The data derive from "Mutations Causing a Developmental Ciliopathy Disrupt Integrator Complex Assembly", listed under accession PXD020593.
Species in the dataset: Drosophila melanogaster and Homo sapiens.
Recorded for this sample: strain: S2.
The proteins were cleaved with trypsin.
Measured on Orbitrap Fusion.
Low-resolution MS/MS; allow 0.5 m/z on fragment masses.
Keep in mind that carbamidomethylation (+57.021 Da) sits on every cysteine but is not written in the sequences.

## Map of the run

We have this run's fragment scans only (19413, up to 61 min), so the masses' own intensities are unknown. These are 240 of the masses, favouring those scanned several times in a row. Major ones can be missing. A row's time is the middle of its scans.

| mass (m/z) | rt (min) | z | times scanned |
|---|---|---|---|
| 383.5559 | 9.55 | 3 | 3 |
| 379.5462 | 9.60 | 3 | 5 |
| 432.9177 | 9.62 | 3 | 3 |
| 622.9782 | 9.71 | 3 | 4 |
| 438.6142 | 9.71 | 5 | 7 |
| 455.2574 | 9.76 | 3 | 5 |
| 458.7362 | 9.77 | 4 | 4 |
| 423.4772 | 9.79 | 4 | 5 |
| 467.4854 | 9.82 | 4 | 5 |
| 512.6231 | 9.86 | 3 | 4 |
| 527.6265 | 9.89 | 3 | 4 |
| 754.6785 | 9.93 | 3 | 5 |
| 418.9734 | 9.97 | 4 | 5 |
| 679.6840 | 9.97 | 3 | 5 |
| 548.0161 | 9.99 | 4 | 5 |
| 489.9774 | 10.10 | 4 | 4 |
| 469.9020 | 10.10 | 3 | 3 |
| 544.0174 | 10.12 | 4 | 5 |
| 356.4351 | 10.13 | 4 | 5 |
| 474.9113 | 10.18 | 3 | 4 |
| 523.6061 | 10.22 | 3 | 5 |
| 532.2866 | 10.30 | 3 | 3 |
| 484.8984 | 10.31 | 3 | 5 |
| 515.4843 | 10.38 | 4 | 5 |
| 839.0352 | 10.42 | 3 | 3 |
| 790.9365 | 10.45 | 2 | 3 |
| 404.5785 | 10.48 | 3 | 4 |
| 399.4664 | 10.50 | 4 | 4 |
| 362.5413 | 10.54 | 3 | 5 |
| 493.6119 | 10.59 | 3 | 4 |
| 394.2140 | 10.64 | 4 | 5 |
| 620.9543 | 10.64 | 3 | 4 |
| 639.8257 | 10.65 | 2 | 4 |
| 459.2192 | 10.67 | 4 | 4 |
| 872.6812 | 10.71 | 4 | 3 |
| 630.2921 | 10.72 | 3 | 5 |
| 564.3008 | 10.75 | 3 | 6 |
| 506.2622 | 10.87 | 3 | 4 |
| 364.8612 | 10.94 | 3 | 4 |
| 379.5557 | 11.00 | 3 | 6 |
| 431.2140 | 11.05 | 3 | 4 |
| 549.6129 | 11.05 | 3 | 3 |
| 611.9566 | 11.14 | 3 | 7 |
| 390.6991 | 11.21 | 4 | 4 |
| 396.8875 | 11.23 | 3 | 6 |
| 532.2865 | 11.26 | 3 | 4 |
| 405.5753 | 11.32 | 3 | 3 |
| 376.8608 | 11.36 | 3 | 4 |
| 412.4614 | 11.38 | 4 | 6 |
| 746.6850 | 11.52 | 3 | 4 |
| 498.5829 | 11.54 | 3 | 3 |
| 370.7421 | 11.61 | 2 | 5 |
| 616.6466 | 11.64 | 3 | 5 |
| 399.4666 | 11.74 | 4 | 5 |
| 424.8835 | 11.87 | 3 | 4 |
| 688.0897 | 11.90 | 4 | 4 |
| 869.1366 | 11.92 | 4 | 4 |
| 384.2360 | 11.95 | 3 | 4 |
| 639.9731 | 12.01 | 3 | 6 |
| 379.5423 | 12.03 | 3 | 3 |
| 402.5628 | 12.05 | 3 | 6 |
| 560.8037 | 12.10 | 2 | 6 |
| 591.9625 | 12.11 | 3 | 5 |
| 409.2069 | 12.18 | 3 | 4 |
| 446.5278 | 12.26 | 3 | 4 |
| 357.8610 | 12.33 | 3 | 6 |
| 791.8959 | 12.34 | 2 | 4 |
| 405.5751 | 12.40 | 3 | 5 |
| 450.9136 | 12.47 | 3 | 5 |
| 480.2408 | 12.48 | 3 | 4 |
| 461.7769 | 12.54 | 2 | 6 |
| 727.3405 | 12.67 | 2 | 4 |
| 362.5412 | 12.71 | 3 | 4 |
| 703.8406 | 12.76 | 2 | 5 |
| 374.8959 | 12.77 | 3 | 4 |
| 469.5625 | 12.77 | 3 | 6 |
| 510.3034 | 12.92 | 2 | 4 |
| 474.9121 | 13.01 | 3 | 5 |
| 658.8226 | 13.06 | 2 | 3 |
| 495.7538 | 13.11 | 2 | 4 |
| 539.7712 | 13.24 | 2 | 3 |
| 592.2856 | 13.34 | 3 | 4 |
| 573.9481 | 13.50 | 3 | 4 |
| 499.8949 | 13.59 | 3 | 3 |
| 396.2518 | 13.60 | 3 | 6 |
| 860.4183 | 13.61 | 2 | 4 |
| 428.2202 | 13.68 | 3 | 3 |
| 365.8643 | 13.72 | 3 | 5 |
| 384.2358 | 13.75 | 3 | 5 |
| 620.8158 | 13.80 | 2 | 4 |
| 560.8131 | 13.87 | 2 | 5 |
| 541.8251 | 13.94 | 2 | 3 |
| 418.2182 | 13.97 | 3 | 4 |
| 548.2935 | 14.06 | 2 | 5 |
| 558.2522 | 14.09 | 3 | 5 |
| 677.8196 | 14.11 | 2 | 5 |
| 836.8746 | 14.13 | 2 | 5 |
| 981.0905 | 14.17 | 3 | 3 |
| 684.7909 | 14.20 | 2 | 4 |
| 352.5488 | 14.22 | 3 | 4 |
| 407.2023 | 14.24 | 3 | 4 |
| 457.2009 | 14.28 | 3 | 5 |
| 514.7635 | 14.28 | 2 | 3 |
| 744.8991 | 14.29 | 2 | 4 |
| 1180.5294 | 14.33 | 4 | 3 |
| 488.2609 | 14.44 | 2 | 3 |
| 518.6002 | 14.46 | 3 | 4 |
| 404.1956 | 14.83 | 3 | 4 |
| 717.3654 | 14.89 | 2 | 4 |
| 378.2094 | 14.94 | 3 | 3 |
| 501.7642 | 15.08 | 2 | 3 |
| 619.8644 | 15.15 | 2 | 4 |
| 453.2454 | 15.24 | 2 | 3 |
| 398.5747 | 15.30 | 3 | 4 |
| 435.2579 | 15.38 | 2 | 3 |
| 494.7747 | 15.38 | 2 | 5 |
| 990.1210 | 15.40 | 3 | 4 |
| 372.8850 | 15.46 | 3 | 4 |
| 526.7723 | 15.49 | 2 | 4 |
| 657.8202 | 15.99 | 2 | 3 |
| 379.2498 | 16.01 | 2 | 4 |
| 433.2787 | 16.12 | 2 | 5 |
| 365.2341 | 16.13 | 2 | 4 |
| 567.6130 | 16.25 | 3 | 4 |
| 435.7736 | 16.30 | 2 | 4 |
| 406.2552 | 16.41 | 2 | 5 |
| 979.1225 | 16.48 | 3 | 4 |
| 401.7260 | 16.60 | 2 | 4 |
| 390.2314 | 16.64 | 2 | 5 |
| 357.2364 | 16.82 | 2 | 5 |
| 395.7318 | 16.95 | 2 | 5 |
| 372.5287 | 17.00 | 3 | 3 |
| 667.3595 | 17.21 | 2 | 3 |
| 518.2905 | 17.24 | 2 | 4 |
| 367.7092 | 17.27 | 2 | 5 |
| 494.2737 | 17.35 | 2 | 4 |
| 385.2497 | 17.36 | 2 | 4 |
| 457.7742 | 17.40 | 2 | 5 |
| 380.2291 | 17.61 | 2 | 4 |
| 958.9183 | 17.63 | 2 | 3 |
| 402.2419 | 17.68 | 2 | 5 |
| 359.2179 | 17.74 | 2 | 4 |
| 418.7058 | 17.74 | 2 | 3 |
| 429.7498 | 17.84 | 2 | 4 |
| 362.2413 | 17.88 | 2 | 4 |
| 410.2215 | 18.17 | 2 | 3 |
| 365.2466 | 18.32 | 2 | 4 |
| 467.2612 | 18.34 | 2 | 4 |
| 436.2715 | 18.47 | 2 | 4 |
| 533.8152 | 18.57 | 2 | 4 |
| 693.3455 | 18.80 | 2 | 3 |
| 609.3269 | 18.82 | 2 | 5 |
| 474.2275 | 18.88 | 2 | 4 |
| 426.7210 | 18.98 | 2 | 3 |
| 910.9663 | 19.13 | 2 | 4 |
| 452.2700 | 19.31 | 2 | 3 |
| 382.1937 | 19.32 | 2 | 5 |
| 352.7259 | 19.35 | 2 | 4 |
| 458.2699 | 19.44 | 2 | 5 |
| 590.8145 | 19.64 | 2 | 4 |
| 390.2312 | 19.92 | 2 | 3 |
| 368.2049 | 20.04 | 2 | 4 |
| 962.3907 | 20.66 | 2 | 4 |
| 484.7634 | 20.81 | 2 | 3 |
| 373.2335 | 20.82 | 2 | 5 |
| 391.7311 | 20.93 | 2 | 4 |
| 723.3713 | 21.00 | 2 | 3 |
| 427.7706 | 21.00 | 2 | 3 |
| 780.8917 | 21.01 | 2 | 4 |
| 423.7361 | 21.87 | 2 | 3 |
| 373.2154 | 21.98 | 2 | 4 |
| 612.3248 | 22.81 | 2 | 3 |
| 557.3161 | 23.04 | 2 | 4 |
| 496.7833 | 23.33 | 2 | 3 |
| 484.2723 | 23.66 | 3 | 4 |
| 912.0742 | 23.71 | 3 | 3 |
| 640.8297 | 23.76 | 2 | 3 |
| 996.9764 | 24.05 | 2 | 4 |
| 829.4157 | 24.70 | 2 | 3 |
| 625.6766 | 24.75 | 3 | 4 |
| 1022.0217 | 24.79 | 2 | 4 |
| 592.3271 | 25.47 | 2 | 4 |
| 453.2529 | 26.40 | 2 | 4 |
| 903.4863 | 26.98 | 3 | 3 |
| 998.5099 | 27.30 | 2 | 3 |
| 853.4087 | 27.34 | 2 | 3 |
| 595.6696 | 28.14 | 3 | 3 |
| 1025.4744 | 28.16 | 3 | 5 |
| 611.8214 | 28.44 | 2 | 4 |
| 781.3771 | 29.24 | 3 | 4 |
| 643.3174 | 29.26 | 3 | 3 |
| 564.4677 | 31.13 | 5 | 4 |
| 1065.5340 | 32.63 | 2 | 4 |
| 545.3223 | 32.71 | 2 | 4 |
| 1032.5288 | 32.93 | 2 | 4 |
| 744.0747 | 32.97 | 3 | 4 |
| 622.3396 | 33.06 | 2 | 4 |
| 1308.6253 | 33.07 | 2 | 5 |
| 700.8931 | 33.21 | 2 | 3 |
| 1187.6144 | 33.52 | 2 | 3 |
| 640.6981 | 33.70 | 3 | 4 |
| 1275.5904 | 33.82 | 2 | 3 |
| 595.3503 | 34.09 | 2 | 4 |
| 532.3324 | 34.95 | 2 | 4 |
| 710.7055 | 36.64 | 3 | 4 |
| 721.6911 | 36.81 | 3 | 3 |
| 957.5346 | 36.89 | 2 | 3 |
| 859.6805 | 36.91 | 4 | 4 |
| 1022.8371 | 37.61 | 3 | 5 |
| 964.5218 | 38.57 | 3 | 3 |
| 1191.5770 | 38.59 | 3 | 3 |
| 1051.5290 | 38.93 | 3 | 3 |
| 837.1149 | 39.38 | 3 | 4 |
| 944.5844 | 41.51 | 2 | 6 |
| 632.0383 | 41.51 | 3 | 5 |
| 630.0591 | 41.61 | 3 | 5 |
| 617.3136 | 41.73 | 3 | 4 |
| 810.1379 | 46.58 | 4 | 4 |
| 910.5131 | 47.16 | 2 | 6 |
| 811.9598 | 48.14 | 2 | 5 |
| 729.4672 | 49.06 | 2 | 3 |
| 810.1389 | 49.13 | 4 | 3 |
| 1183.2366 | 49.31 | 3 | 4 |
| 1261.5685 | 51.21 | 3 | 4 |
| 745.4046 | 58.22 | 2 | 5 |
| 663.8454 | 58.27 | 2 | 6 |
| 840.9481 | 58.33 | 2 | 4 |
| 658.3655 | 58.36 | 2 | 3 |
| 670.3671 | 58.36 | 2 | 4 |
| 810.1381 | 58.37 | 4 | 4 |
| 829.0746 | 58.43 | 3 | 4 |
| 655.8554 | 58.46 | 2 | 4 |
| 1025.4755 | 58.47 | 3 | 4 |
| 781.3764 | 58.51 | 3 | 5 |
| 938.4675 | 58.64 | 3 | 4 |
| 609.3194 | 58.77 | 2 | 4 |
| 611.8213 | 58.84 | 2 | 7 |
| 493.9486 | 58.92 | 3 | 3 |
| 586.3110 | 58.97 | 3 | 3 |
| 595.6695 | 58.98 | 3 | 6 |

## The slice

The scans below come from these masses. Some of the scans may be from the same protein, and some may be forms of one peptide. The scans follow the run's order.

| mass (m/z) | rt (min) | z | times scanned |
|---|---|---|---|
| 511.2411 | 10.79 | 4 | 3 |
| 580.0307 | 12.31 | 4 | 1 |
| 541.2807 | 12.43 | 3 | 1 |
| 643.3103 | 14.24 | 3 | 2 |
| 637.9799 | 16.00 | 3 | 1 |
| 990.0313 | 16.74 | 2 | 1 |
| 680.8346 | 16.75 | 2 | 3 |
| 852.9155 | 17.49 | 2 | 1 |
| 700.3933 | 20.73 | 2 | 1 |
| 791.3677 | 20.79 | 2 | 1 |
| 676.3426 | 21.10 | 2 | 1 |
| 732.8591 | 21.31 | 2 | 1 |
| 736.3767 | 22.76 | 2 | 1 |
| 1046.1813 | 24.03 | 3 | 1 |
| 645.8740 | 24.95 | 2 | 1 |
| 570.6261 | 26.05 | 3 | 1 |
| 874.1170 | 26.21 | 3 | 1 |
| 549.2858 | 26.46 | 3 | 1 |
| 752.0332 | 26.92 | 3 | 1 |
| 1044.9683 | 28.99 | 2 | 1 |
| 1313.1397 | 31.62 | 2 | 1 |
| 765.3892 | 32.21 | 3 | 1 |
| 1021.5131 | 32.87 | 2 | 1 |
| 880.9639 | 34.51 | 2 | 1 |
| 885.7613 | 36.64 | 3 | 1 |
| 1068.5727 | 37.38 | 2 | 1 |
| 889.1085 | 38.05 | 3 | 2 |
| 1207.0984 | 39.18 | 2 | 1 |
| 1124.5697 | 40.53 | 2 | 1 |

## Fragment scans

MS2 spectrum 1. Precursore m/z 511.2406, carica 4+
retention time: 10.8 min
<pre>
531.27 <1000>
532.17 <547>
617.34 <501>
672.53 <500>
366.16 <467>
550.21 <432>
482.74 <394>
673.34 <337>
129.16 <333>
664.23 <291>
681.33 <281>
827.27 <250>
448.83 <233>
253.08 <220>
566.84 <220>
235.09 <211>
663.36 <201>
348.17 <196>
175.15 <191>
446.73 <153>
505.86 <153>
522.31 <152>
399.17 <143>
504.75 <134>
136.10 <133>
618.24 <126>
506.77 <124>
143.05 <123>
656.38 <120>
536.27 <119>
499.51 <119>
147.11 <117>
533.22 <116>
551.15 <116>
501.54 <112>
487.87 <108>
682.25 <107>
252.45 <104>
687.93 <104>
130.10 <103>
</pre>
Peak labels:
m/z 175.15: y1 +R
m/z 399.17: y3 +SH
m/z 536.27: y4 +H
m/z 664.23: y5 +Q
m/z 827.27: y6 +Y
m/z 531.27: y8 2+ +PH
m/z 566.84: y9 2+ +A
m/z 617.34: y10 2+ +T
m/z 253.08: b2 +HD
m/z 366.16: b3 +L
m/z 550.21: b5 +PS
m/z 235.09: b2-H2O
m/z 348.17: b3-H2O
m/z 663.36: b6-H2O
m/z 446.73: b8-H2O 2+
m/z 522.31: y8-H2O 2+ or a5
m/z 681.33: b6 or y11 2+
m/z 136.10: imm Y
m/z 551.15: b5 13C
Interpretation: HDLPSMQTAPHYQHSHR
Certainty: 0.99
From: Activator protein 4 (crp, Q9V406)

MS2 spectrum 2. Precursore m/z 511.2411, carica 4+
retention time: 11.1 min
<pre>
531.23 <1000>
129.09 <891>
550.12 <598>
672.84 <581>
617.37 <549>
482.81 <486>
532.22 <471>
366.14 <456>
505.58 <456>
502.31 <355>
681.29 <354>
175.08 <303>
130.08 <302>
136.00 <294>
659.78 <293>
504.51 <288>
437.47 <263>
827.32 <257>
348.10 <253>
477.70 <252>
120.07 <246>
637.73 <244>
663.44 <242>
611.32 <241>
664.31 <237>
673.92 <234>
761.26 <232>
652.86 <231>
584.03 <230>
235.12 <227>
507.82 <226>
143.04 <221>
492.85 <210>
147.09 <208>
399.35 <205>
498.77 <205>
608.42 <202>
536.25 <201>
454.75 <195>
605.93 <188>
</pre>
Same precursor as scan 1 and at about the same time. The peaks in common include that scan's b3, b5, y1, y4, y5, y6, y8 2+ and y10 2+.
Peak labels:
m/z 175.08: y1 +R
m/z 536.25: y4 +HSH
m/z 664.31: y5 +Q
m/z 827.32: y6 +Y
m/z 531.23: y8 2+ +PH
m/z 617.37: y10 2+ +TA
m/z 366.14: b3 +HDL
m/z 550.12: b5 +PS
m/z 235.12: b2-H2O
m/z 348.10: b3-H2O
m/z 608.42: b11 2+ or y10-H2O 2+
m/z 681.29: b6 or y11 2+
m/z 136.00: imm Y
Interpretation: HDLPSMQTAPHYQHSHR
Certainty: 0.99
From: Activator protein 4 (crp, Q9V406)

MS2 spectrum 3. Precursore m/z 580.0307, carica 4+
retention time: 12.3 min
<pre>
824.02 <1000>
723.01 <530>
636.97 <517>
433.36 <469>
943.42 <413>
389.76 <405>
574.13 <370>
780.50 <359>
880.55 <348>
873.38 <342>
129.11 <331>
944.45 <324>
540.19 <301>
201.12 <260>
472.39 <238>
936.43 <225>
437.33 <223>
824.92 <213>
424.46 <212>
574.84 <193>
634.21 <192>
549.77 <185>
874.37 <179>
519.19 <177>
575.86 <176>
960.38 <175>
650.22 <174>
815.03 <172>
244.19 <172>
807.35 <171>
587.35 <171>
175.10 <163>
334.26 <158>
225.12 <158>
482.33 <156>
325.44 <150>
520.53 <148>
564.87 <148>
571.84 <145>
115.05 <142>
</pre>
Peak labels:
m/z 175.10: y1 +R
m/z 519.19: y4 +SEK
m/z 634.21: y5 +D
m/z 943.42: y8 +PLV
m/z 472.39: y8 2+
m/z 564.87: y10 2+ +GK
m/z 636.97: y12 2+ +GS
m/z 723.01: y14 2+ +GD
m/z 482.33: y14 3+
m/z 780.50: y15 2+ +D
m/z 520.53: y15 3+
m/z 824.02: y16 2+ +S
m/z 549.77: y16 3+
m/z 880.55: y17 2+ +L
m/z 587.35: y17 3+
m/z 115.05: b2 +GG
m/z 244.19: b8 2+
m/z 873.38: b12
m/z 437.33: b12 2+
m/z 815.03: y16-H2O 2+
m/z 540.19: b9-H2O
m/z 874.37: b12 13C
Interpretation: GGGGGGSGALSDGDGSGKPLVDSEKR
Certainty: 0.90
From: Activator protein 4 (crp, Q9V406)

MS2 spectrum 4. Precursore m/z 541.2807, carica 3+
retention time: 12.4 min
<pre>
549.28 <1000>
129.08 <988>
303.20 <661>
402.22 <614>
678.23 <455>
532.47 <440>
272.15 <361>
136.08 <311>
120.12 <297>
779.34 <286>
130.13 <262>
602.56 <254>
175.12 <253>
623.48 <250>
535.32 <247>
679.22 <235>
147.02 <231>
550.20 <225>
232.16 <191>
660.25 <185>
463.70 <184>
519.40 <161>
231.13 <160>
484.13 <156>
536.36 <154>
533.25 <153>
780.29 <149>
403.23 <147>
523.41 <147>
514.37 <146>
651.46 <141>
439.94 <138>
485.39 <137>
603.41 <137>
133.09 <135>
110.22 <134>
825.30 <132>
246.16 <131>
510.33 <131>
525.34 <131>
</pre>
Peak labels:
m/z 175.12: y1 +R
m/z 232.16: y2 +G
m/z 303.20: y3 +A
m/z 402.22: y4 +V
m/z 549.28: y5 +F
m/z 678.23: y6 +E
m/z 779.34: y7 +T
m/z 484.13: b5
m/z 463.70: b10-H2O 2+
m/z 651.46: b13-H2O 2+
m/z 660.25: b13 2+ or y6-H2O
m/z 535.32: prec-H2O 3+
m/z 120.12: imm F
m/z 403.23: y4 13C
m/z 550.20: y5 13C
m/z 679.22: y6 13C
m/z 780.29: y7 13C
Interpretation: IKGNANSGTTEFVAGR
Certainty: 0.99
From: Coilin (coil, A1Z7A8)

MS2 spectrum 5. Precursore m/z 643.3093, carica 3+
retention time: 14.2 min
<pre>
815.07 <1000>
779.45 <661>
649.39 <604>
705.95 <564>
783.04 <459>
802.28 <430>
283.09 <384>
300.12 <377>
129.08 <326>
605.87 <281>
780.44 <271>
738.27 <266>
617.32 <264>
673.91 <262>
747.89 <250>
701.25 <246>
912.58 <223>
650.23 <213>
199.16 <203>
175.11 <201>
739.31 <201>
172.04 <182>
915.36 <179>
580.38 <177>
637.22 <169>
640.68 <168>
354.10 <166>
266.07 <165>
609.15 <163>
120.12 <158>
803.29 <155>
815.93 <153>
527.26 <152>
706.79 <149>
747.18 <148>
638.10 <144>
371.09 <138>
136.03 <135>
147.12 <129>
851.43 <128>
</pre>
Peak labels:
m/z 175.11: y1 +R
m/z 701.25: y7
m/z 802.28: y8 +T
m/z 915.36: y9 +L
m/z 649.39: y13 2+
m/z 705.95: y14 2+ +L
m/z 779.45: y15 2+ +F
m/z 815.07: y16 2+ +A
m/z 172.04: b2 +NG
m/z 300.12: b3 +Q
m/z 371.09: b4 +A
m/z 283.09: b3-NH3
m/z 354.10: b4-NH3
m/z 120.12: imm F
m/z 803.29: y8 13C
Interpretation: NGQAFLSGTHLTGGGAM(+15.99)HR
Certainty: 0.99
From: Ribosomal RNA-processing protein 42 (Rrp42, Q29QQ9)

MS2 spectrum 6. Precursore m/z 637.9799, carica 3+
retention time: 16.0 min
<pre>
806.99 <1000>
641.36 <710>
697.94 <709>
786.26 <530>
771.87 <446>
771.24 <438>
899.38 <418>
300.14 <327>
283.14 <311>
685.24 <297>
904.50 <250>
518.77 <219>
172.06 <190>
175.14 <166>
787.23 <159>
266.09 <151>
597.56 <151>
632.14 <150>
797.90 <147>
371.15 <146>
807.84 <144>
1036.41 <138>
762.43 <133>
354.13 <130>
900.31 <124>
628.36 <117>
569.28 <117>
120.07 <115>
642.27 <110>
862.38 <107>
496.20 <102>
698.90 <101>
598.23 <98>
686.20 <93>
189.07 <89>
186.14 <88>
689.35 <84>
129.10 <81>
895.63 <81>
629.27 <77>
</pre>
Compared with scan 5, this peptide measures about 15.99 Da lighter. The peaks in common include scan 5's b2, b3, b4 and y1. Shifted by that mass, divided by the ion's charge: that scan's y7 to 685.24, y8 to 786.26, y13 2+ to 641.36, y14 2+ to 697.94, y15 2+ to 771.87.
Peak labels:
m/z 175.14: y1 +R
m/z 628.36: y6
m/z 685.24: y7 +G
m/z 786.26: y8 +T
m/z 1036.41: y10 +HL
m/z 518.77: y10 2+
m/z 569.28: y11 2+ +T
m/z 597.56: y12 2+ +G
m/z 641.36: y13 2+ +S
m/z 697.94: y14 2+ +L
m/z 771.87: y15 2+ +F
m/z 806.99: y16 2+ +A
m/z 172.06: b2 +NG
m/z 300.14: b3 +Q
m/z 371.15: b4 +A
m/z 186.14: b4 2+
m/z 496.20: y4-H2O
m/z 762.43: y15-H2O 2+
m/z 797.90: y16-H2O 2+
m/z 283.14: b3-NH3
m/z 354.13: b4-NH3
m/z 862.38: y17-NH3 2+ or y17-H2O 2+
m/z 899.38: y9 or y18 2+
m/z 120.07: imm F
m/z 686.20: y7 13C
m/z 787.23: y8 13C
Interpretation: NGQAFLSGTHLTGGGAMHR
Certainty: 0.99
From: Ribosomal RNA-processing protein 42 (Rrp42, Q29QQ9)

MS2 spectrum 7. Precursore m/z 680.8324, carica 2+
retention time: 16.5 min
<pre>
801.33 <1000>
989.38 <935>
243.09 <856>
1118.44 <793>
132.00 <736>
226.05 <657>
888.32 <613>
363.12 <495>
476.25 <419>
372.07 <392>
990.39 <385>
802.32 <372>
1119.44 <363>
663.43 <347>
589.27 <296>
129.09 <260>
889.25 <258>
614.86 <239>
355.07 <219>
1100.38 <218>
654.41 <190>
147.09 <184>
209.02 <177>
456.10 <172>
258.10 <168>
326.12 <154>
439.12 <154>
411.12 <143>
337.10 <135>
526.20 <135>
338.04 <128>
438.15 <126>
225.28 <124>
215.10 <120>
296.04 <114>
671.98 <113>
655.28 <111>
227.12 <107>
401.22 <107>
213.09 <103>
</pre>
Peak labels:
m/z 147.09: y1 +K
m/z 363.12: y3 +SE
m/z 476.25: y4 +L
m/z 589.27: y5 +I
m/z 801.33: y7 +PD
m/z 401.22: y7 2+
m/z 888.32: y8 +S
m/z 989.38: y9 +T
m/z 1118.44: y10 +E
m/z 243.09: b2 +NQ
m/z 372.07: b3 +E
m/z 129.09: y1-H2O
m/z 258.10: y2-H2O
m/z 1100.38: y10-H2O
m/z 614.86: y11-H2O 2+
m/z 226.05: b2-NH3
m/z 355.07: b3-NH3
m/z 456.10: b4-NH3
m/z 215.10: a2
m/z 671.98: prec-H2O 2+
m/z 802.32: y7 13C
m/z 889.25: y8 13C
m/z 990.39: y9 13C
m/z 1119.44: y10 13C
Interpretation: NQETSPDILSEK
Certainty: 0.99
From: Coilin (coil, A1Z7A8)

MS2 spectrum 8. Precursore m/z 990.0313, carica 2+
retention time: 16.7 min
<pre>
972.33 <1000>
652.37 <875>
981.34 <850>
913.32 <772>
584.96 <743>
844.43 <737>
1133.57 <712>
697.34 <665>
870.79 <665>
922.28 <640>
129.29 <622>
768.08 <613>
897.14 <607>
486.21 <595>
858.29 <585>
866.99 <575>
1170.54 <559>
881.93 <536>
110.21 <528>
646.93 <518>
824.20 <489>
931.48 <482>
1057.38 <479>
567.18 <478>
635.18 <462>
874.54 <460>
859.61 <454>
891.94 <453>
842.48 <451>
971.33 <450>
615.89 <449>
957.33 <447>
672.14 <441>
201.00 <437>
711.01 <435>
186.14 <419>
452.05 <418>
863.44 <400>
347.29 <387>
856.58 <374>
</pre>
Peak labels:
m/z 697.34: y6
m/z 1057.38: y10
m/z 1170.54: y11 +L
m/z 768.08: y14 2+ +QVH
m/z 897.14: y16 2+ +EE
m/z 672.14: b6
m/z 922.28: b8 +HL
Interpretation: SVEEQVHLTASTPLRPSK
Certainty: 0.90
From: Coilin (coil, A1Z7A8)

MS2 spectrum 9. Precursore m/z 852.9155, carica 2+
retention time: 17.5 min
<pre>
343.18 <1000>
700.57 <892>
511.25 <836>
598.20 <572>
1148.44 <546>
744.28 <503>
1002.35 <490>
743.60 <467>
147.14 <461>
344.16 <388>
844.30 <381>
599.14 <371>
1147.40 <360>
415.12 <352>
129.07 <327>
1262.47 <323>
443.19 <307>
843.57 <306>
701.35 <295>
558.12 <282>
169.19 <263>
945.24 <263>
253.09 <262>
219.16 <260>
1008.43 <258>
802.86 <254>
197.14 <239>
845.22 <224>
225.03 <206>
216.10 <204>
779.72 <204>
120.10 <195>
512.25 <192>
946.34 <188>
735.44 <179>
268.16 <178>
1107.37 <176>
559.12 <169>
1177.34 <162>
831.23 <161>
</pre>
Peak labels:
m/z 147.14: y1 +K
m/z 343.18: y3 +PV
m/z 511.25: y5 +PA
m/z 598.20: y6 +S
m/z 945.24: y9 +TFV
m/z 1147.40: y11 +SD
m/z 1262.47: y12 +D
m/z 700.57: y13 2+ +H
m/z 744.28: y14 2+ +S
m/z 219.16: b2 +FA
m/z 443.19: b4 +SH
m/z 558.12: b5 +D
m/z 1008.43: b9
m/z 1107.37: b10 +V
m/z 129.07: y1-H2O
m/z 415.12: a4
m/z 779.72: y15 2+ or b15 2+
m/z 843.57: prec-H2O 2+
m/z 512.25: y5 13C
m/z 946.34: y9 13C
Interpretation: FASHDSDTFVSPAPVK
Certainty: 0.99
From: Coilin (coil, A1Z7A8)

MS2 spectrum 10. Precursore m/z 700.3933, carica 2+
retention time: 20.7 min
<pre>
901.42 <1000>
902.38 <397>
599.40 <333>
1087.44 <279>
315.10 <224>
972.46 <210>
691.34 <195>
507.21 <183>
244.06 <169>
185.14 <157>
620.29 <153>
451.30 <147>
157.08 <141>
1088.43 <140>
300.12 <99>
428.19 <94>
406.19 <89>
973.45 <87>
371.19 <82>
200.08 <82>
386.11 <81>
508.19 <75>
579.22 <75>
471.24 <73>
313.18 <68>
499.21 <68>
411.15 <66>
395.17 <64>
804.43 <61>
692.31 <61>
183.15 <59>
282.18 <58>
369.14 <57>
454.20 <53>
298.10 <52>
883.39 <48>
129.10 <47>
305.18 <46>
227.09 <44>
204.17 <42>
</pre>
Peak labels:
m/z 204.17: y2 +GK
m/z 305.18: y3 +T
m/z 406.19: y4 +T
m/z 507.21: y5 +T
m/z 620.29: y6 +L
m/z 804.43: y8 +LA
m/z 901.42: y9 +P
m/z 451.30: y9 2+
m/z 972.46: y10 +A
m/z 1087.44: y11 +D
m/z 185.14: b2 +LA
m/z 313.18: b3 +Q
m/z 428.19: b4 +D
m/z 499.21: b5 +A
m/z 129.10: y1-H2O
m/z 883.39: y9-H2O
m/z 599.40: y12-H2O 2+
m/z 411.15: b4-NH3
m/z 579.22: b6-NH3
m/z 157.08: a2
m/z 471.24: a5
m/z 508.19: y5 13C
m/z 902.38: y9 13C
m/z 973.45: y10 13C
m/z 1088.43: y11 13C
Interpretation: LAQDAPLALTTTGK
Certainty: 0.99
From: Activator protein 4 (crp, Q9V406)

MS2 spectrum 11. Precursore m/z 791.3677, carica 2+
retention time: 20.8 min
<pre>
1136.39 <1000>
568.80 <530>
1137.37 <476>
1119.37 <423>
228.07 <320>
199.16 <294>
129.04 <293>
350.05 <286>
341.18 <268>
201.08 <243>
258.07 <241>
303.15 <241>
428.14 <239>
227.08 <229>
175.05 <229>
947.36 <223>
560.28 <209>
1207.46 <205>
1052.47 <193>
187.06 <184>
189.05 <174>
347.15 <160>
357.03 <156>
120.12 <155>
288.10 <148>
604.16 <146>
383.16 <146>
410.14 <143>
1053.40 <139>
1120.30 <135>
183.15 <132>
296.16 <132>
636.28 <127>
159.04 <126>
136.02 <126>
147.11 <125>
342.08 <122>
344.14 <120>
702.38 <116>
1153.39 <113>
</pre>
Peak labels:
m/z 147.11: y1 +K
m/z 347.15: y3 +SL
m/z 1136.39: y10
m/z 568.80: y10 2+
m/z 1207.46: y11 +A
m/z 604.16: y11 2+
m/z 189.05: b2 +ST
m/z 129.04: y1-H2O
m/z 1119.37: y10-NH3
m/z 228.07: b3-H2O
m/z 357.03: b4-H2O
m/z 428.14: b5-H2O
m/z 120.12: imm F
m/z 1120.30: y10-NH3 13C
m/z 1137.37: y10 13C
Interpretation: STGEAPEEDAFTSLK
Certainty: 0.90
From: Telomere-associated protein RIF1 (Rif1, Q9XZ34)

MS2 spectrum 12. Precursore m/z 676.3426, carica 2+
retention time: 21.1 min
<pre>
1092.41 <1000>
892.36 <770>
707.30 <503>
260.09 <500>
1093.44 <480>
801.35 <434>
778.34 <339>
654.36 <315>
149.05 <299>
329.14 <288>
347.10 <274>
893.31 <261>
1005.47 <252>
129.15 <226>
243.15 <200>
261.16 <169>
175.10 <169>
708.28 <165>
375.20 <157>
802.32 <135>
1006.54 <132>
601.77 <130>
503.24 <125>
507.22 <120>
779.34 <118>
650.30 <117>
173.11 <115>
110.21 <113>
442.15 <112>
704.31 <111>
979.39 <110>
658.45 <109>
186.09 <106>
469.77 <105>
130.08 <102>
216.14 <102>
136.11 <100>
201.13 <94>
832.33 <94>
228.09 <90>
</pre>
Peak labels:
m/z 175.10: y1 +R
m/z 375.20: y3 +SL
m/z 503.24: y4 +Q
m/z 650.30: y5 +F
m/z 707.30: y6 +G
m/z 778.34: y7 +A
m/z 892.36: y8 +N
m/z 1005.47: y9 +I
m/z 1092.41: y10 +S
m/z 260.09: b2 +MQ
m/z 347.10: b3 +S
m/z 601.77: y11-H2O 2+
m/z 243.15: b2-NH3
m/z 329.14: b3-H2O
m/z 442.15: b4-H2O
m/z 832.33: b8-NH3
m/z 708.28: y6 13C
m/z 779.34: y7 13C
m/z 893.31: y8 13C
m/z 1006.54: y9 13C
m/z 1093.44: y10 13C
Interpretation: MQSINAGFQSLR
Certainty: 0.99
From: Activator protein 4 (crp, Q9V406)

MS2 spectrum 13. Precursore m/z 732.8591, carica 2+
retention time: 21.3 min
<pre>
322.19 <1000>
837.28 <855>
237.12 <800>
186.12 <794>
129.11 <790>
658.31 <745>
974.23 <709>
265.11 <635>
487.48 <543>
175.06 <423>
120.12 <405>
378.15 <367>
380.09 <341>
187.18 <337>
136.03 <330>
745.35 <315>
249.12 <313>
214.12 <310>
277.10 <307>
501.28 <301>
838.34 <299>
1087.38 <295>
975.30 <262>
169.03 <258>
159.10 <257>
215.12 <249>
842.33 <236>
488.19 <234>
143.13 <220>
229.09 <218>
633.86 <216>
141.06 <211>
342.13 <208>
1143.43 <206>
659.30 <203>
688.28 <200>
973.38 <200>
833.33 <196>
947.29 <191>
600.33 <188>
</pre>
Peak labels:
m/z 175.06: y1 +R
m/z 322.19: y2 +F
m/z 837.28: y7
m/z 974.23: y8 +H
m/z 488.19: y8 2+
m/z 1087.38: y9 +L
m/z 265.11: b2 +TY
m/z 378.15: b3 +I
m/z 1143.43: b10
m/z 237.12: a2
m/z 600.33: a5
m/z 120.12: imm F
m/z 136.03: imm Y
m/z 838.34: y7 13C
m/z 975.30: y8 13C
Interpretation: TYILHGVEDDFR
Certainty: 0.99
From: Ribosomal RNA-processing protein 42 (Rrp42, Q29QQ9)

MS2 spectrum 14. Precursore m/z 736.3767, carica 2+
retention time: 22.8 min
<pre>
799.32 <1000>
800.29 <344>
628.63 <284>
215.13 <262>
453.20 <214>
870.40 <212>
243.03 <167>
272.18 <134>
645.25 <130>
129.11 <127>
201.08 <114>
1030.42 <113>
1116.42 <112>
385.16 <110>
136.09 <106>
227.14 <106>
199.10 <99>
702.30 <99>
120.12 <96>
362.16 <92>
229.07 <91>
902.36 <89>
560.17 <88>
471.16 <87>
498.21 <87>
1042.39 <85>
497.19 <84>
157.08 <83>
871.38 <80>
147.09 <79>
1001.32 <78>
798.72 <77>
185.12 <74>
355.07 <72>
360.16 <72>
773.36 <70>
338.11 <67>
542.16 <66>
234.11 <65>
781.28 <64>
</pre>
Peak labels:
m/z 147.09: y1 +K
m/z 234.11: y2 +S
m/z 362.16: y3 +Q
m/z 645.25: y6 +PSV
m/z 702.30: y7 +G
m/z 799.32: y8 +P
m/z 870.40: y9 +A
m/z 1001.32: y10 +M
m/z 1116.42: y11 +D
m/z 243.03: b2 +EL
m/z 471.16: b4 +LD
m/z 129.11: y1-H2O
m/z 781.28: y8-H2O
m/z 338.11: b3-H2O
m/z 453.20: b4-H2O
m/z 215.13: a2
m/z 800.29: y8 13C
m/z 871.38: y9 13C
Interpretation: ELLDMAPGPSVQSK
Certainty: 0.99
From: Coilin (coil, A1Z7A8)

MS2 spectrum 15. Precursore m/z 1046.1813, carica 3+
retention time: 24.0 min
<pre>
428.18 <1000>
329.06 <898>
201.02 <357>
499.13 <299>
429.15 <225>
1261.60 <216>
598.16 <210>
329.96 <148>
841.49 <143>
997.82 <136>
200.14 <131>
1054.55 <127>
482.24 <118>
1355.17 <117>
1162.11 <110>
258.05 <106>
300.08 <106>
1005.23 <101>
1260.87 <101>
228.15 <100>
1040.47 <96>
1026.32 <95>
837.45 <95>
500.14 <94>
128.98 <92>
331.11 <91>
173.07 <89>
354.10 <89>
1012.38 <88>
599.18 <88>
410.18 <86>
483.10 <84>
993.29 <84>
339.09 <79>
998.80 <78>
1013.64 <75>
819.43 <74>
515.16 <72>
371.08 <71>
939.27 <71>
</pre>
Peak labels:
m/z 331.11: y3 +PSK
m/z 499.13: y5 +AP
m/z 371.08: y7 2+ +IQ
m/z 837.45: y8 +P
m/z 1162.11: y22 2+
m/z 1261.60: y24 2+ +PT
m/z 201.02: b2 +AE
m/z 329.06: b3 +Q
m/z 515.16: b5 +VS
m/z 258.05: b5 2+
m/z 128.98: y1-H2O
m/z 482.24: y5-NH3
m/z 598.16: b6-H2O
m/z 1012.38: b10-H2O
m/z 173.07: a2
m/z 410.18: b4-H2O or y4-H2O
m/z 428.18: y4 or b4
m/z 1355.17: y26 2+ or b26 2+
m/z 1040.47: prec-H2O 3+
m/z 500.14: y5 13C
Interpretation: AEQVSTPTSELNELTGTDHTSTPIQAPPSK
Certainty: 0.90
From: Telomere-associated protein RIF1 (Rif1, Q9XZ34)

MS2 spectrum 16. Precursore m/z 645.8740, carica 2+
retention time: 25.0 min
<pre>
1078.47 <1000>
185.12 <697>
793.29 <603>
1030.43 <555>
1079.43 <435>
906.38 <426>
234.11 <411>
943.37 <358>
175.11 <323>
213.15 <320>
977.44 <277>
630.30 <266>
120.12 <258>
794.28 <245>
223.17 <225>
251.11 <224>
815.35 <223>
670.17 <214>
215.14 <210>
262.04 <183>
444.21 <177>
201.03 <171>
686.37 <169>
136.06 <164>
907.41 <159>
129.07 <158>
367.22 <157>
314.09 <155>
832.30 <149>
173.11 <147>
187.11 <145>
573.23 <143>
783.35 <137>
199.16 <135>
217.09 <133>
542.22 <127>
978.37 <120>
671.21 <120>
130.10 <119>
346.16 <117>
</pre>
Peak labels:
m/z 175.11: y1 +R
m/z 630.30: y5
m/z 793.29: y6 +Y
m/z 906.38: y7 +I
m/z 977.44: y8 +A
m/z 1078.47: y9 +T
m/z 213.15: b2 +IV
m/z 314.09: b3 +T
m/z 367.22: b4-H2O
m/z 185.12: a2
m/z 136.06: imm Y
m/z 794.28: y6 13C
m/z 907.41: y7 13C
m/z 978.37: y8 13C
m/z 1079.43: y9 13C
Interpretation: IVTAIYNEVLR
Certainty: 0.99
From: GMP synthase (glutamine-hydrolyzing) (bur, Q8WSN4)

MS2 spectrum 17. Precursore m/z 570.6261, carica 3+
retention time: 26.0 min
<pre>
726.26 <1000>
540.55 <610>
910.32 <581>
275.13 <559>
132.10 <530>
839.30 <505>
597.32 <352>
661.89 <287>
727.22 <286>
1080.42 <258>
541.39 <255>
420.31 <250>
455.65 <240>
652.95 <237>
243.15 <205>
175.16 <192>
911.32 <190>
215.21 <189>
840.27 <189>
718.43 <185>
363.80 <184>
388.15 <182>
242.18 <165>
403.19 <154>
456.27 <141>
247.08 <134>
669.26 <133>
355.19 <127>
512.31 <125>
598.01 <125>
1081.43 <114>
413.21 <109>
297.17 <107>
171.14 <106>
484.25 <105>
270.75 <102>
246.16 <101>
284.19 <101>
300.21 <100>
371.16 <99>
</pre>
Peak labels:
m/z 175.16: y1 +R
m/z 403.19: y3 +LD
m/z 270.75: y4 2+ +H
m/z 669.26: y5 +E
m/z 726.26: y6 +G
m/z 363.80: y6 2+
m/z 839.30: y7 +I
m/z 420.31: y7 2+
m/z 910.32: y8 +A
m/z 455.65: y8 2+
m/z 1080.42: y10 +GL
m/z 597.32: y11 2+ +L
m/z 661.89: y12 2+ +E
m/z 718.43: y13 2+ +L
m/z 275.13: b2 +NC
m/z 388.15: b3 +L
m/z 652.95: y12-H2O 2+
m/z 371.16: b3-NH3
m/z 247.08: a2
m/z 512.31: y9 2+ or b10-H2O 2+
m/z 540.55: y10 2+ or y4
m/z 727.22: y6 13C
m/z 840.27: y7 13C
m/z 911.32: y8 13C
m/z 1081.43: y10 13C
Interpretation: NCLELGLAIGEHLDR
Certainty: 0.99
From: Ribosomal RNA-processing protein 42 (Rrp42, Q29QQ9)

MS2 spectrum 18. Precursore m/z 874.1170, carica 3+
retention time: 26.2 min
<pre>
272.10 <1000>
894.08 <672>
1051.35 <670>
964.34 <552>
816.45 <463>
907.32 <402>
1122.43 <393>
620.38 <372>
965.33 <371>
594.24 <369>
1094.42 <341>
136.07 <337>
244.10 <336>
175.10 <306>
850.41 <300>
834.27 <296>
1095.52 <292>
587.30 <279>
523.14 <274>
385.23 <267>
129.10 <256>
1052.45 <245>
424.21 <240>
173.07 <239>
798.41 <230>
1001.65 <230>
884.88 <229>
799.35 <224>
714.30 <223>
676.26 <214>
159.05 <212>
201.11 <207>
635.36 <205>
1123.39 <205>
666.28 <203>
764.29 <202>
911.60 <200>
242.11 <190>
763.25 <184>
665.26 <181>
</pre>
Peak labels:
m/z 175.10: y1 +R
m/z 272.10: y2 +P
m/z 385.23: y3 +I
m/z 676.26: y6 +GAY
m/z 850.41: y8 +SS
m/z 907.32: y9 +G
m/z 964.34: y10 +G
m/z 1051.35: y11 +S
m/z 1122.43: y12 +A
m/z 894.08: y20 2+
m/z 242.11: b2 +QL
m/z 834.27: b8
m/z 714.30: b15 2+
m/z 1001.65: b23 2+
m/z 884.88: y20-H2O 2+
m/z 763.25: y7 or b7
m/z 136.07: imm Y
m/z 965.33: y10 13C
m/z 1052.45: y11 13C
m/z 1123.39: y12 13C
Interpretation: QLYSVATAPPGTAVAAASGGSSGAYIPR
Certainty: 0.90
From: Activator protein 4 (crp, Q9V406)

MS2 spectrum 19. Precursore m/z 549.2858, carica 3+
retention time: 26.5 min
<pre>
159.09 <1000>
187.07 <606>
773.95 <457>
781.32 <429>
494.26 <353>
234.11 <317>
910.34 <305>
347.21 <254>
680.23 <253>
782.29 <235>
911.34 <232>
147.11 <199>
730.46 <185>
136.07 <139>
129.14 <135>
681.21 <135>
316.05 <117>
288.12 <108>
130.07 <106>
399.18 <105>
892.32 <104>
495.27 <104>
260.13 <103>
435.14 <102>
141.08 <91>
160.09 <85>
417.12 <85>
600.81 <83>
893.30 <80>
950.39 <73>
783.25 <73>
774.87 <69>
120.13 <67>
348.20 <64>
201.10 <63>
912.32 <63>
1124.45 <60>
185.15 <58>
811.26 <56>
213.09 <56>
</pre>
Peak labels:
m/z 147.11: y1 +K
m/z 260.13: y2 +L
m/z 494.26: y4 +AY
m/z 950.39: y8
m/z 600.81: y10 2+ +HL
m/z 730.46: y13 2+ +GSD
m/z 773.95: y14 2+ +S
m/z 187.07: b2 +VS
m/z 811.26: b8
m/z 910.34: b9 +V
m/z 129.14: y1-H2O
m/z 892.32: b9-H2O
m/z 159.09: a2
m/z 136.07: imm Y
m/z 495.27: y4 13C
Interpretation: VSGSDHLDVLEAYLK
Certainty: 0.99
From: Telomere-associated protein RIF1 (Rif1, Q9XZ34)

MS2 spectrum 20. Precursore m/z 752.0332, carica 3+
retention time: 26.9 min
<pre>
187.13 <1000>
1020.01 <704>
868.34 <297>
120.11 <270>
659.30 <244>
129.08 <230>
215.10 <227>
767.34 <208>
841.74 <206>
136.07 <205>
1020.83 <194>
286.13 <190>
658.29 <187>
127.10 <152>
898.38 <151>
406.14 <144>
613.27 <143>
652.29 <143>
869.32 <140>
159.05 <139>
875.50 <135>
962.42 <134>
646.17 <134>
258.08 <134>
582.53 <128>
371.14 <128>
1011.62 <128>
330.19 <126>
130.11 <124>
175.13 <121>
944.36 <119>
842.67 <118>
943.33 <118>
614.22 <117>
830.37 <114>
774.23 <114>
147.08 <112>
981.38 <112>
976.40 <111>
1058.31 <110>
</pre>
Peak labels:
m/z 147.08: y1 +K
m/z 406.14: y4 +STA
m/z 652.29: y6 +FV
m/z 767.34: y7 +D
m/z 868.34: y8 +T
m/z 981.38: y9 +L
m/z 841.74: y15 2+
m/z 898.38: y16 2+ +L
m/z 962.42: y17 2+ +Q
m/z 1020.01: y18 2+ +D
m/z 215.10: b2 +TL
m/z 330.19: b3 +D
m/z 129.08: y1-H2O
m/z 187.13: a2
m/z 120.11: imm F
m/z 869.32: y8 13C
Interpretation: TLDQLERDDGELTDFVSTAK picked at isotope +1
Certainty: 0.99
From: Protein strawberry notch (sno, A8JUV0)

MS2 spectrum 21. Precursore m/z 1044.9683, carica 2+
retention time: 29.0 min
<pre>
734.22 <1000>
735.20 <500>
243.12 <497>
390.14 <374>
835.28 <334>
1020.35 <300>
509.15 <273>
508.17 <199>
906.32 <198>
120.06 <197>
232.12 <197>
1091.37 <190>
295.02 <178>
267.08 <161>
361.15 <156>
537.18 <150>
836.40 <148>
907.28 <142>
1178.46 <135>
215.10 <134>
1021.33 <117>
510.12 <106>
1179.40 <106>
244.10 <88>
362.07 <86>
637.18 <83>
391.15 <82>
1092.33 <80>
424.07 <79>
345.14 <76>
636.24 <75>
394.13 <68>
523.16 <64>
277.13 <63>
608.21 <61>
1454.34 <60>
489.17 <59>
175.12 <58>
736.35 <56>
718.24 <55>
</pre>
Peak labels:
m/z 175.12: y1 +R
m/z 232.12: y2 +G
m/z 361.15: y3 +E
m/z 508.17: y4 +F
m/z 637.18: y5 +E
m/z 734.22: y6 +P
m/z 835.28: y7 +T
m/z 906.32: y8 +A
m/z 1020.35: y9 +N
m/z 1091.37: y10 +A
m/z 1178.46: y11 +S
m/z 243.12: b2 +LE
m/z 390.14: b3 +F
m/z 537.18: b4 +F
m/z 636.24: b5 +V
m/z 718.24: y13-H2O 2+
m/z 215.10: a2
m/z 509.15: a4
m/z 608.21: a5
m/z 120.06: imm F
m/z 391.15: b3 13C
m/z 735.20: y6 13C
m/z 836.40: y7 13C
m/z 907.28: y8 13C
m/z 1021.33: y9 13C
m/z 1092.33: y10 13C
m/z 1179.40: y11 13C
Interpretation: LEFFVDCSANATPEFEGR
Certainty: 0.99
From: Ribosomal RNA-processing protein 42 (Rrp42, Q29QQ9)

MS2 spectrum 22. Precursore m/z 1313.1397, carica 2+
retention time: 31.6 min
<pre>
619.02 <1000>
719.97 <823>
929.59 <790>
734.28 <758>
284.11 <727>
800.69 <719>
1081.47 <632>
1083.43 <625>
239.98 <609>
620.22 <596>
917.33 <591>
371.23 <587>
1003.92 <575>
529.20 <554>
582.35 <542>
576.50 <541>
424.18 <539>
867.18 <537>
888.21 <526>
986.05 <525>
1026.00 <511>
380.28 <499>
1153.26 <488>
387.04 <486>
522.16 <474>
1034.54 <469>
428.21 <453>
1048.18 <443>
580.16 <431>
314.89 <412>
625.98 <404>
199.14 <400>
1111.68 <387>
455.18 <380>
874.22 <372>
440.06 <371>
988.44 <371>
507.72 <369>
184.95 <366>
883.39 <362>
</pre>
Peak labels:
m/z 522.16: y4
m/z 734.28: y6 +DP
m/z 1081.47: y9 +PSY
m/z 284.11: b3 +GII
Interpretation: GIIISGGPNSVYAEDAPSYDPDLFK
Certainty: 0.60
From: GMP synthase (glutamine-hydrolyzing) (bur, Q8WSN4), if the peptide is right

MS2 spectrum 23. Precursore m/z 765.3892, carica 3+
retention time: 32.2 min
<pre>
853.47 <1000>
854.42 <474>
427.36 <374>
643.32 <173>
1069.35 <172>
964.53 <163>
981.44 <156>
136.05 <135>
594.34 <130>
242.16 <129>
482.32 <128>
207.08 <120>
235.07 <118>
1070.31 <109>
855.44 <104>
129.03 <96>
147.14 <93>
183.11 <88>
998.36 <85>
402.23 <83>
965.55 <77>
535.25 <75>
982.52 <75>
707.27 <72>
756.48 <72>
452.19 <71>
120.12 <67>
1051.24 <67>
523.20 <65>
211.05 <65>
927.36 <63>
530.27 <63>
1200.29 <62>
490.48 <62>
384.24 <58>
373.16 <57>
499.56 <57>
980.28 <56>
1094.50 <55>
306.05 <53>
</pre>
Peak labels:
m/z 147.14: y1 +K
m/z 402.23: y4 +AAI
m/z 530.27: y5 +Q
m/z 643.32: y6 +L
m/z 756.48: y7 +I
m/z 853.47: y8 +P
m/z 427.36: y8 2+
m/z 981.44: y9 +Q
m/z 235.07: b2 +AY
m/z 306.05: b3 +A
m/z 927.36: b9
m/z 998.36: b10 +A
m/z 1069.35: b11 +A
m/z 535.25: b11 2+
m/z 1200.29: b12 +M
m/z 129.03: y1-H2O
m/z 242.16: y2-H2O
m/z 384.24: y4-H2O
m/z 964.53: y9-NH3
m/z 980.28: b10-H2O
m/z 207.08: a2
m/z 136.05: imm Y
m/z 854.42: y8 13C
m/z 965.55: y9-NH3 13C
m/z 1070.31: b11 13C
Interpretation: AYAEGCTSSAAMLQPILQAAIK
Certainty: 0.99
From: Activator protein 4 (crp, Q9V406)

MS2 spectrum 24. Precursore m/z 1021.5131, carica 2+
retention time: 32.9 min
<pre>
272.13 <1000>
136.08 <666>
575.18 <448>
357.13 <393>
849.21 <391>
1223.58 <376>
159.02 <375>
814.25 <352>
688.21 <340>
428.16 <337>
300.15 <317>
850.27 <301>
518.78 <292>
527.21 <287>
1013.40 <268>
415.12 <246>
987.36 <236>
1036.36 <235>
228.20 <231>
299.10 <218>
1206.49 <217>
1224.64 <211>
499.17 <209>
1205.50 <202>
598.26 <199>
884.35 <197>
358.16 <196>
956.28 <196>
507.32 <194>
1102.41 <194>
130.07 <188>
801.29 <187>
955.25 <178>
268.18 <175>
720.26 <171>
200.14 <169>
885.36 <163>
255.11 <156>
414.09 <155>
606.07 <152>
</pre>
Peak labels:
m/z 358.16: y4
m/z 415.12: y5 +G
m/z 575.18: y6 +C
m/z 688.21: y7 +L
m/z 801.29: y8 +L
m/z 987.36: y9 +W
m/z 1102.41: y10 +D
m/z 300.15: b2 +WI
m/z 357.13: b3 +G
m/z 428.16: b4 +A
m/z 527.21: b5 +V
m/z 598.26: b6 +A
m/z 130.07: y1-NH3
m/z 1223.58: b11-H2O
m/z 272.13: a2
m/z 499.17: a5
m/z 1013.40: prec-NH3 2+
m/z 1224.64: b11-H2O 13C
Interpretation: WIGAVAVNEDWLLCGGGPK
Certainty: 0.99
From: THO complex subunit 6 (thoc6, Q9VTV1)

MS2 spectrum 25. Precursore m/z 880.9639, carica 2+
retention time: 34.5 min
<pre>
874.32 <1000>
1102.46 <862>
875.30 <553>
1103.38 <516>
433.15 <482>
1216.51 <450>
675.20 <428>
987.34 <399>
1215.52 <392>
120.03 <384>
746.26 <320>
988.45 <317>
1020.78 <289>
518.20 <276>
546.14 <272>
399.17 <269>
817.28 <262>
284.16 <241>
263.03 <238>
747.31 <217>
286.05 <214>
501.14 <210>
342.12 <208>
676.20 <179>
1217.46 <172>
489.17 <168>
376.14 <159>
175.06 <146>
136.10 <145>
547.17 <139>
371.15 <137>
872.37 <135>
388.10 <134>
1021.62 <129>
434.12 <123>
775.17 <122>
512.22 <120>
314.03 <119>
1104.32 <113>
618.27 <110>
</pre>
Peak labels:
m/z 175.06: y1 +R
m/z 489.17: y4 +NVT
m/z 618.27: y5 +E
m/z 675.20: y6 +G
m/z 746.26: y7 +A
m/z 817.28: y8 +A
m/z 874.32: y9 +G
m/z 987.34: y10 +L
m/z 1102.46: y11 +D
m/z 1215.52: y12 +L
m/z 263.03: b2 +FD
m/z 376.14: b3 +L
m/z 433.15: b4 +G
m/z 546.14: b5 +I
m/z 518.20: a5
m/z 434.12: b4 13C
m/z 676.20: y6 13C
m/z 875.30: y9 13C
m/z 988.45: y10 13C
m/z 1103.38: y11 13C
Interpretation: FDLGILDLGAAGENVTR
Certainty: 0.99
From: Protein strawberry notch (sno, A8JUV0)

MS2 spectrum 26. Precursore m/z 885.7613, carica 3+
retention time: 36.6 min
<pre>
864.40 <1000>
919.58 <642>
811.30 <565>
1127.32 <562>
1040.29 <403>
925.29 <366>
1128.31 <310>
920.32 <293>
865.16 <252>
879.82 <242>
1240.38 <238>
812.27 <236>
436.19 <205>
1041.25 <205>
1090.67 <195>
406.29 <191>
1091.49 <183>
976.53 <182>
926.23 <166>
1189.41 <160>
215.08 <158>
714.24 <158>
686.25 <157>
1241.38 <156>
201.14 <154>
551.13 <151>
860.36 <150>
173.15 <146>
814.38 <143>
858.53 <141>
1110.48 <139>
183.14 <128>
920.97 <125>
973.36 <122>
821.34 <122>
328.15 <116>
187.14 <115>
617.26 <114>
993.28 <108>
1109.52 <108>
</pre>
Peak labels:
m/z 436.19: y3 +CTR
m/z 551.13: y4 +D
m/z 714.24: y5 +Y
m/z 811.30: y6 +P
m/z 406.29: y6 2+
m/z 925.29: y7 +N
m/z 1040.29: y8 +D
m/z 1127.32: y9 +S
m/z 1240.38: y10 +I
m/z 201.14: b2 +VT
m/z 187.14: b4 2+ +AT
m/z 617.26: b6 +ML
m/z 860.36: b9 +DAG
m/z 973.36: b10 +I
m/z 1189.41: b12 +TD
m/z 1110.48: b21 2+
m/z 879.82: prec-H2O 3+
m/z 812.27: y6 13C
m/z 926.23: y7 13C
m/z 1041.25: y8 13C
m/z 1128.31: y9 13C
m/z 1241.38: y10 13C
Interpretation: VTATMLDAGITDLIISDNPYDCTR
Certainty: 0.99
From: Ribosomal RNA-processing protein 42 (Rrp42, Q29QQ9)

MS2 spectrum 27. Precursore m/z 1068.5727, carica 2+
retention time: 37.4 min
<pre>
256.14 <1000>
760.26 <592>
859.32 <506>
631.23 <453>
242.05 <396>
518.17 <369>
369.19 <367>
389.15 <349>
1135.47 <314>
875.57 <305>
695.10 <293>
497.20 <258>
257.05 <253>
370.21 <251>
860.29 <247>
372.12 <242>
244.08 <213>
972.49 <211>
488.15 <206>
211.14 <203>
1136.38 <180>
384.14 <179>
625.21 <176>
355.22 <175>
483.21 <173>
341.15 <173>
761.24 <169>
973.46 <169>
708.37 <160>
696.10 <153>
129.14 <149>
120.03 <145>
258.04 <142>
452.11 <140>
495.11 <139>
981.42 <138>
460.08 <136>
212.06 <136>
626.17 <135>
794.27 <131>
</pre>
Peak labels:
m/z 389.15: y3 +NQK
m/z 518.17: y4 +E
m/z 631.23: y5 +L
m/z 760.26: y6 +E
m/z 859.32: y7 +V
m/z 972.49: y8 +I
m/z 1135.47: y9 +Y
m/z 256.14: b3 +AAI
m/z 369.19: b4 +L
m/z 497.20: b5 +Q
m/z 625.21: b6 +Q
m/z 372.12: y3-NH3
m/z 875.57: y14-H2O 2+
m/z 708.37: b7-H2O
m/z 341.15: a4
m/z 120.03: imm F
m/z 761.24: y6 13C
m/z 860.29: y7 13C
m/z 1136.38: y9 13C
Interpretation: AAILQQTFQYIVELENQK
Certainty: 0.99
From: Activator protein 4 (crp, Q9V406)

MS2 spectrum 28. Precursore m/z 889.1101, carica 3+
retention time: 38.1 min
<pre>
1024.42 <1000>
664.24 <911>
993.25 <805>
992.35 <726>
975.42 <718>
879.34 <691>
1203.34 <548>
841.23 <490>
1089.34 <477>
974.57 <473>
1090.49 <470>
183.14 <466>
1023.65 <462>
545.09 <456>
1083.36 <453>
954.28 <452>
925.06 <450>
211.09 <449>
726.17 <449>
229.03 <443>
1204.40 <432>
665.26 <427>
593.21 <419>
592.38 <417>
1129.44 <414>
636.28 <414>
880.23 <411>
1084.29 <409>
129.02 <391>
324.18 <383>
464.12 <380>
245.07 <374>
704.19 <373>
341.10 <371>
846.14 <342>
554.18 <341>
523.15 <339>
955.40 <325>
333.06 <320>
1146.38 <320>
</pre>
Peak labels:
m/z 333.06: y3 +TGR
m/z 464.12: y4 +M
m/z 593.21: y5 +E
m/z 664.24: y6 +A
m/z 992.35: y9 +DNV
m/z 1089.34: y10 +P
m/z 1146.38: y11 +G
m/z 1203.34: y12 +G
m/z 211.09: b2 +LP
m/z 523.15: b5 +PNT
m/z 636.28: b6 +L
m/z 879.34: b8 +DQ
m/z 183.14: a2
m/z 665.26: y6 13C
m/z 880.23: b8 13C
m/z 1204.40: y12 13C
Interpretation: LPPNTLDQLIDELGGPDNVAEMTGR
Certainty: 0.99
From: Protein strawberry notch (sno, A8JUV0)

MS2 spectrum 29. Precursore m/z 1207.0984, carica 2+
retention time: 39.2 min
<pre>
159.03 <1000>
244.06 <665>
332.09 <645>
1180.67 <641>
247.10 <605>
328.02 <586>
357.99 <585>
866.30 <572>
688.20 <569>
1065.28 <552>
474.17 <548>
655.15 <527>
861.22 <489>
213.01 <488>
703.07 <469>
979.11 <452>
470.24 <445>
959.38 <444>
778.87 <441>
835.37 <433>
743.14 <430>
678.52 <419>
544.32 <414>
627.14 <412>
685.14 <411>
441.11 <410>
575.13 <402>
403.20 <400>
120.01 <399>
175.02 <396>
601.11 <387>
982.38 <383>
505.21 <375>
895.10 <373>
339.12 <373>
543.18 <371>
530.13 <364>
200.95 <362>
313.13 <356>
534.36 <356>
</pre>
Peak labels:
m/z 175.02: y1 +R
m/z 403.20: y3 +VE
m/z 474.17: y4 +A
m/z 575.13: y5 +T
m/z 688.20: y6 +I
m/z 835.37: y7 +F
m/z 470.24: b4
m/z 655.15: b6 +GQ
m/z 120.01: imm F
m/z 159.03: imm W
Interpretation: LGLWGQGTAFGNFNDFITAVER
Certainty: 0.90
From: Protein strawberry notch (sno, A8JUV0)

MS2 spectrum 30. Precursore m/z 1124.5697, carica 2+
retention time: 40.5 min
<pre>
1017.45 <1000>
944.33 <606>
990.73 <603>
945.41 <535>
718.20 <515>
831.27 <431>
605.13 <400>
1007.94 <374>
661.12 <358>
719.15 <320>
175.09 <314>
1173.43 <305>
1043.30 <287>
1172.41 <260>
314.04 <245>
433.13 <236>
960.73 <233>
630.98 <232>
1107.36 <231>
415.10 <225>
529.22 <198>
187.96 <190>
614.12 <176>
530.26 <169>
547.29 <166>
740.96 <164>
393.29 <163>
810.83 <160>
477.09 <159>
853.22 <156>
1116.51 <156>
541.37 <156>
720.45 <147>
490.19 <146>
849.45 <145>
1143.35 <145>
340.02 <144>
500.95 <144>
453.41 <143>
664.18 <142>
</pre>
Peak labels:
m/z 175.09: y1 +R
m/z 490.19: y4 +EAD
m/z 605.13: y5 +D
m/z 718.20: y6 +L
m/z 831.27: y7 +I
m/z 944.33: y8 +L
m/z 1043.30: y9 +V
m/z 1172.41: y10 +E
m/z 1017.45: y18 2+
m/z 547.29: b5
m/z 529.22: b5-H2O
m/z 630.98: b6-NH3
m/z 187.96: a2
Interpretation: NTPSFTLDSIEVLILDEADR
Certainty: 0.99
From: RNA helicase (Rs1, Q7JQN4)

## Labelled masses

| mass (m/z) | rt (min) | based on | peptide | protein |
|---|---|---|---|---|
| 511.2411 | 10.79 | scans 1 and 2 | HDLPSMQTAPHYQHSHR | crp |
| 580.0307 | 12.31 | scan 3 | GGGGGGSGALSDGDGSGKPLVDSEKR | crp |
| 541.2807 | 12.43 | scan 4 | IKGNANSGTTEFVAGR | coil |
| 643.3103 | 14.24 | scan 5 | NGQAFLSGTHLTGGGAM(+15.99)HR | Rrp42 |
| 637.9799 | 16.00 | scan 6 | NGQAFLSGTHLTGGGAMHR | Rrp42 |
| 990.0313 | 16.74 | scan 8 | SVEEQVHLTASTPLRPSK | coil |
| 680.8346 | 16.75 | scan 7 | NQETSPDILSEK | coil |
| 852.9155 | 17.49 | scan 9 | FASHDSDTFVSPAPVK | coil |
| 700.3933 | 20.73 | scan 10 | LAQDAPLALTTTGK | crp |
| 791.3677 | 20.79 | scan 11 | STGEAPEEDAFTSLK | Rif1 |
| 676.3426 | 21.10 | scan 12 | MQSINAGFQSLR | crp |
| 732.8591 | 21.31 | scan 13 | TYILHGVEDDFR | Rrp42 |
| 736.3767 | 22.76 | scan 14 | ELLDMAPGPSVQSK | coil |
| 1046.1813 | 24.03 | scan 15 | AEQVSTPTSELNELTGTDHTSTPIQAPPSK | Rif1 |
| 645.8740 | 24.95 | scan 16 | IVTAIYNEVLR | bur |
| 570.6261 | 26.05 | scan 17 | NCLELGLAIGEHLDR | Rrp42 |
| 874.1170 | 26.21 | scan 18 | QLYSVATAPPGTAVAAASGGSSGAYIPR | crp |
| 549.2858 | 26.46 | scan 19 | VSGSDHLDVLEAYLK | Rif1 |
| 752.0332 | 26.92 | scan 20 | TLDQLERDDGELTDFVSTAK picked at isotope +1 | sno |
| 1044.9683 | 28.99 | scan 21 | LEFFVDCSANATPEFEGR | Rrp42 |
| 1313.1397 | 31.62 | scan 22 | GIIISGGPNSVYAEDAPSYDPDLFK (uncertain) | bur, if the peptide is right |
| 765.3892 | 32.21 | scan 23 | AYAEGCTSSAAMLQPILQAAIK | crp |
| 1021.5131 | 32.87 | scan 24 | WIGAVAVNEDWLLCGGGPK | thoc6 |
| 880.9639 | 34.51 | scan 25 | FDLGILDLGAAGENVTR | sno |
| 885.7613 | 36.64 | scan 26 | VTATMLDAGITDLIISDNPYDCTR | Rrp42 |
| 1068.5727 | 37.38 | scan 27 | AAILQQTFQYIVELENQK | crp |
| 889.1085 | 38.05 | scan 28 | LPPNTLDQLIDELGGPDNVAEMTGR | sno |
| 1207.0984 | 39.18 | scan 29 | LGLWGQGTAFGNFNDFITAVER | sno |
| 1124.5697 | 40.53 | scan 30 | NTPSFTLDSIEVLILDEADR | Rs1 |

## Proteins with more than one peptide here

- Scans 1, 2, 3, 10, 12, 18, 23 and 27: 7 peptides of Activator protein 4 (crp, Q9V406). These scans cover residues 70-95, 109-120, 134-151, 283-310, 395-416, 438-454 and 509-522 of its 631 residues.
- Scans 4, 7, 8, 9 and 14: 5 peptides of Coilin (coil, A1Z7A8). These scans cover residues 78-93, 102-119, 143-156, 234-245 and 557-572 of its 634 residues.
- Scans 5, 6, 13, 17, 21 and 26: 5 peptides of Ribosomal RNA-processing protein 42 (Rrp42, Q29QQ9). These scans cover residues 12-23, 79-96, 168-191, 234-252 and 257-271 of its 296 residues.
- Scans 11, 15 and 19: 3 peptides of Telomere-associated protein RIF1 (Rif1, Q9XZ34). These scans cover residues 400-414, 1027-1056 and 1179-1193 of its 1416 residues.
- Scans 20, 25, 28 and 29: 4 peptides of Protein strawberry notch (sno, A8JUV0). These scans cover residues 682-703, 830-849, 1125-1149 and 1399-1415 of its 1653 residues.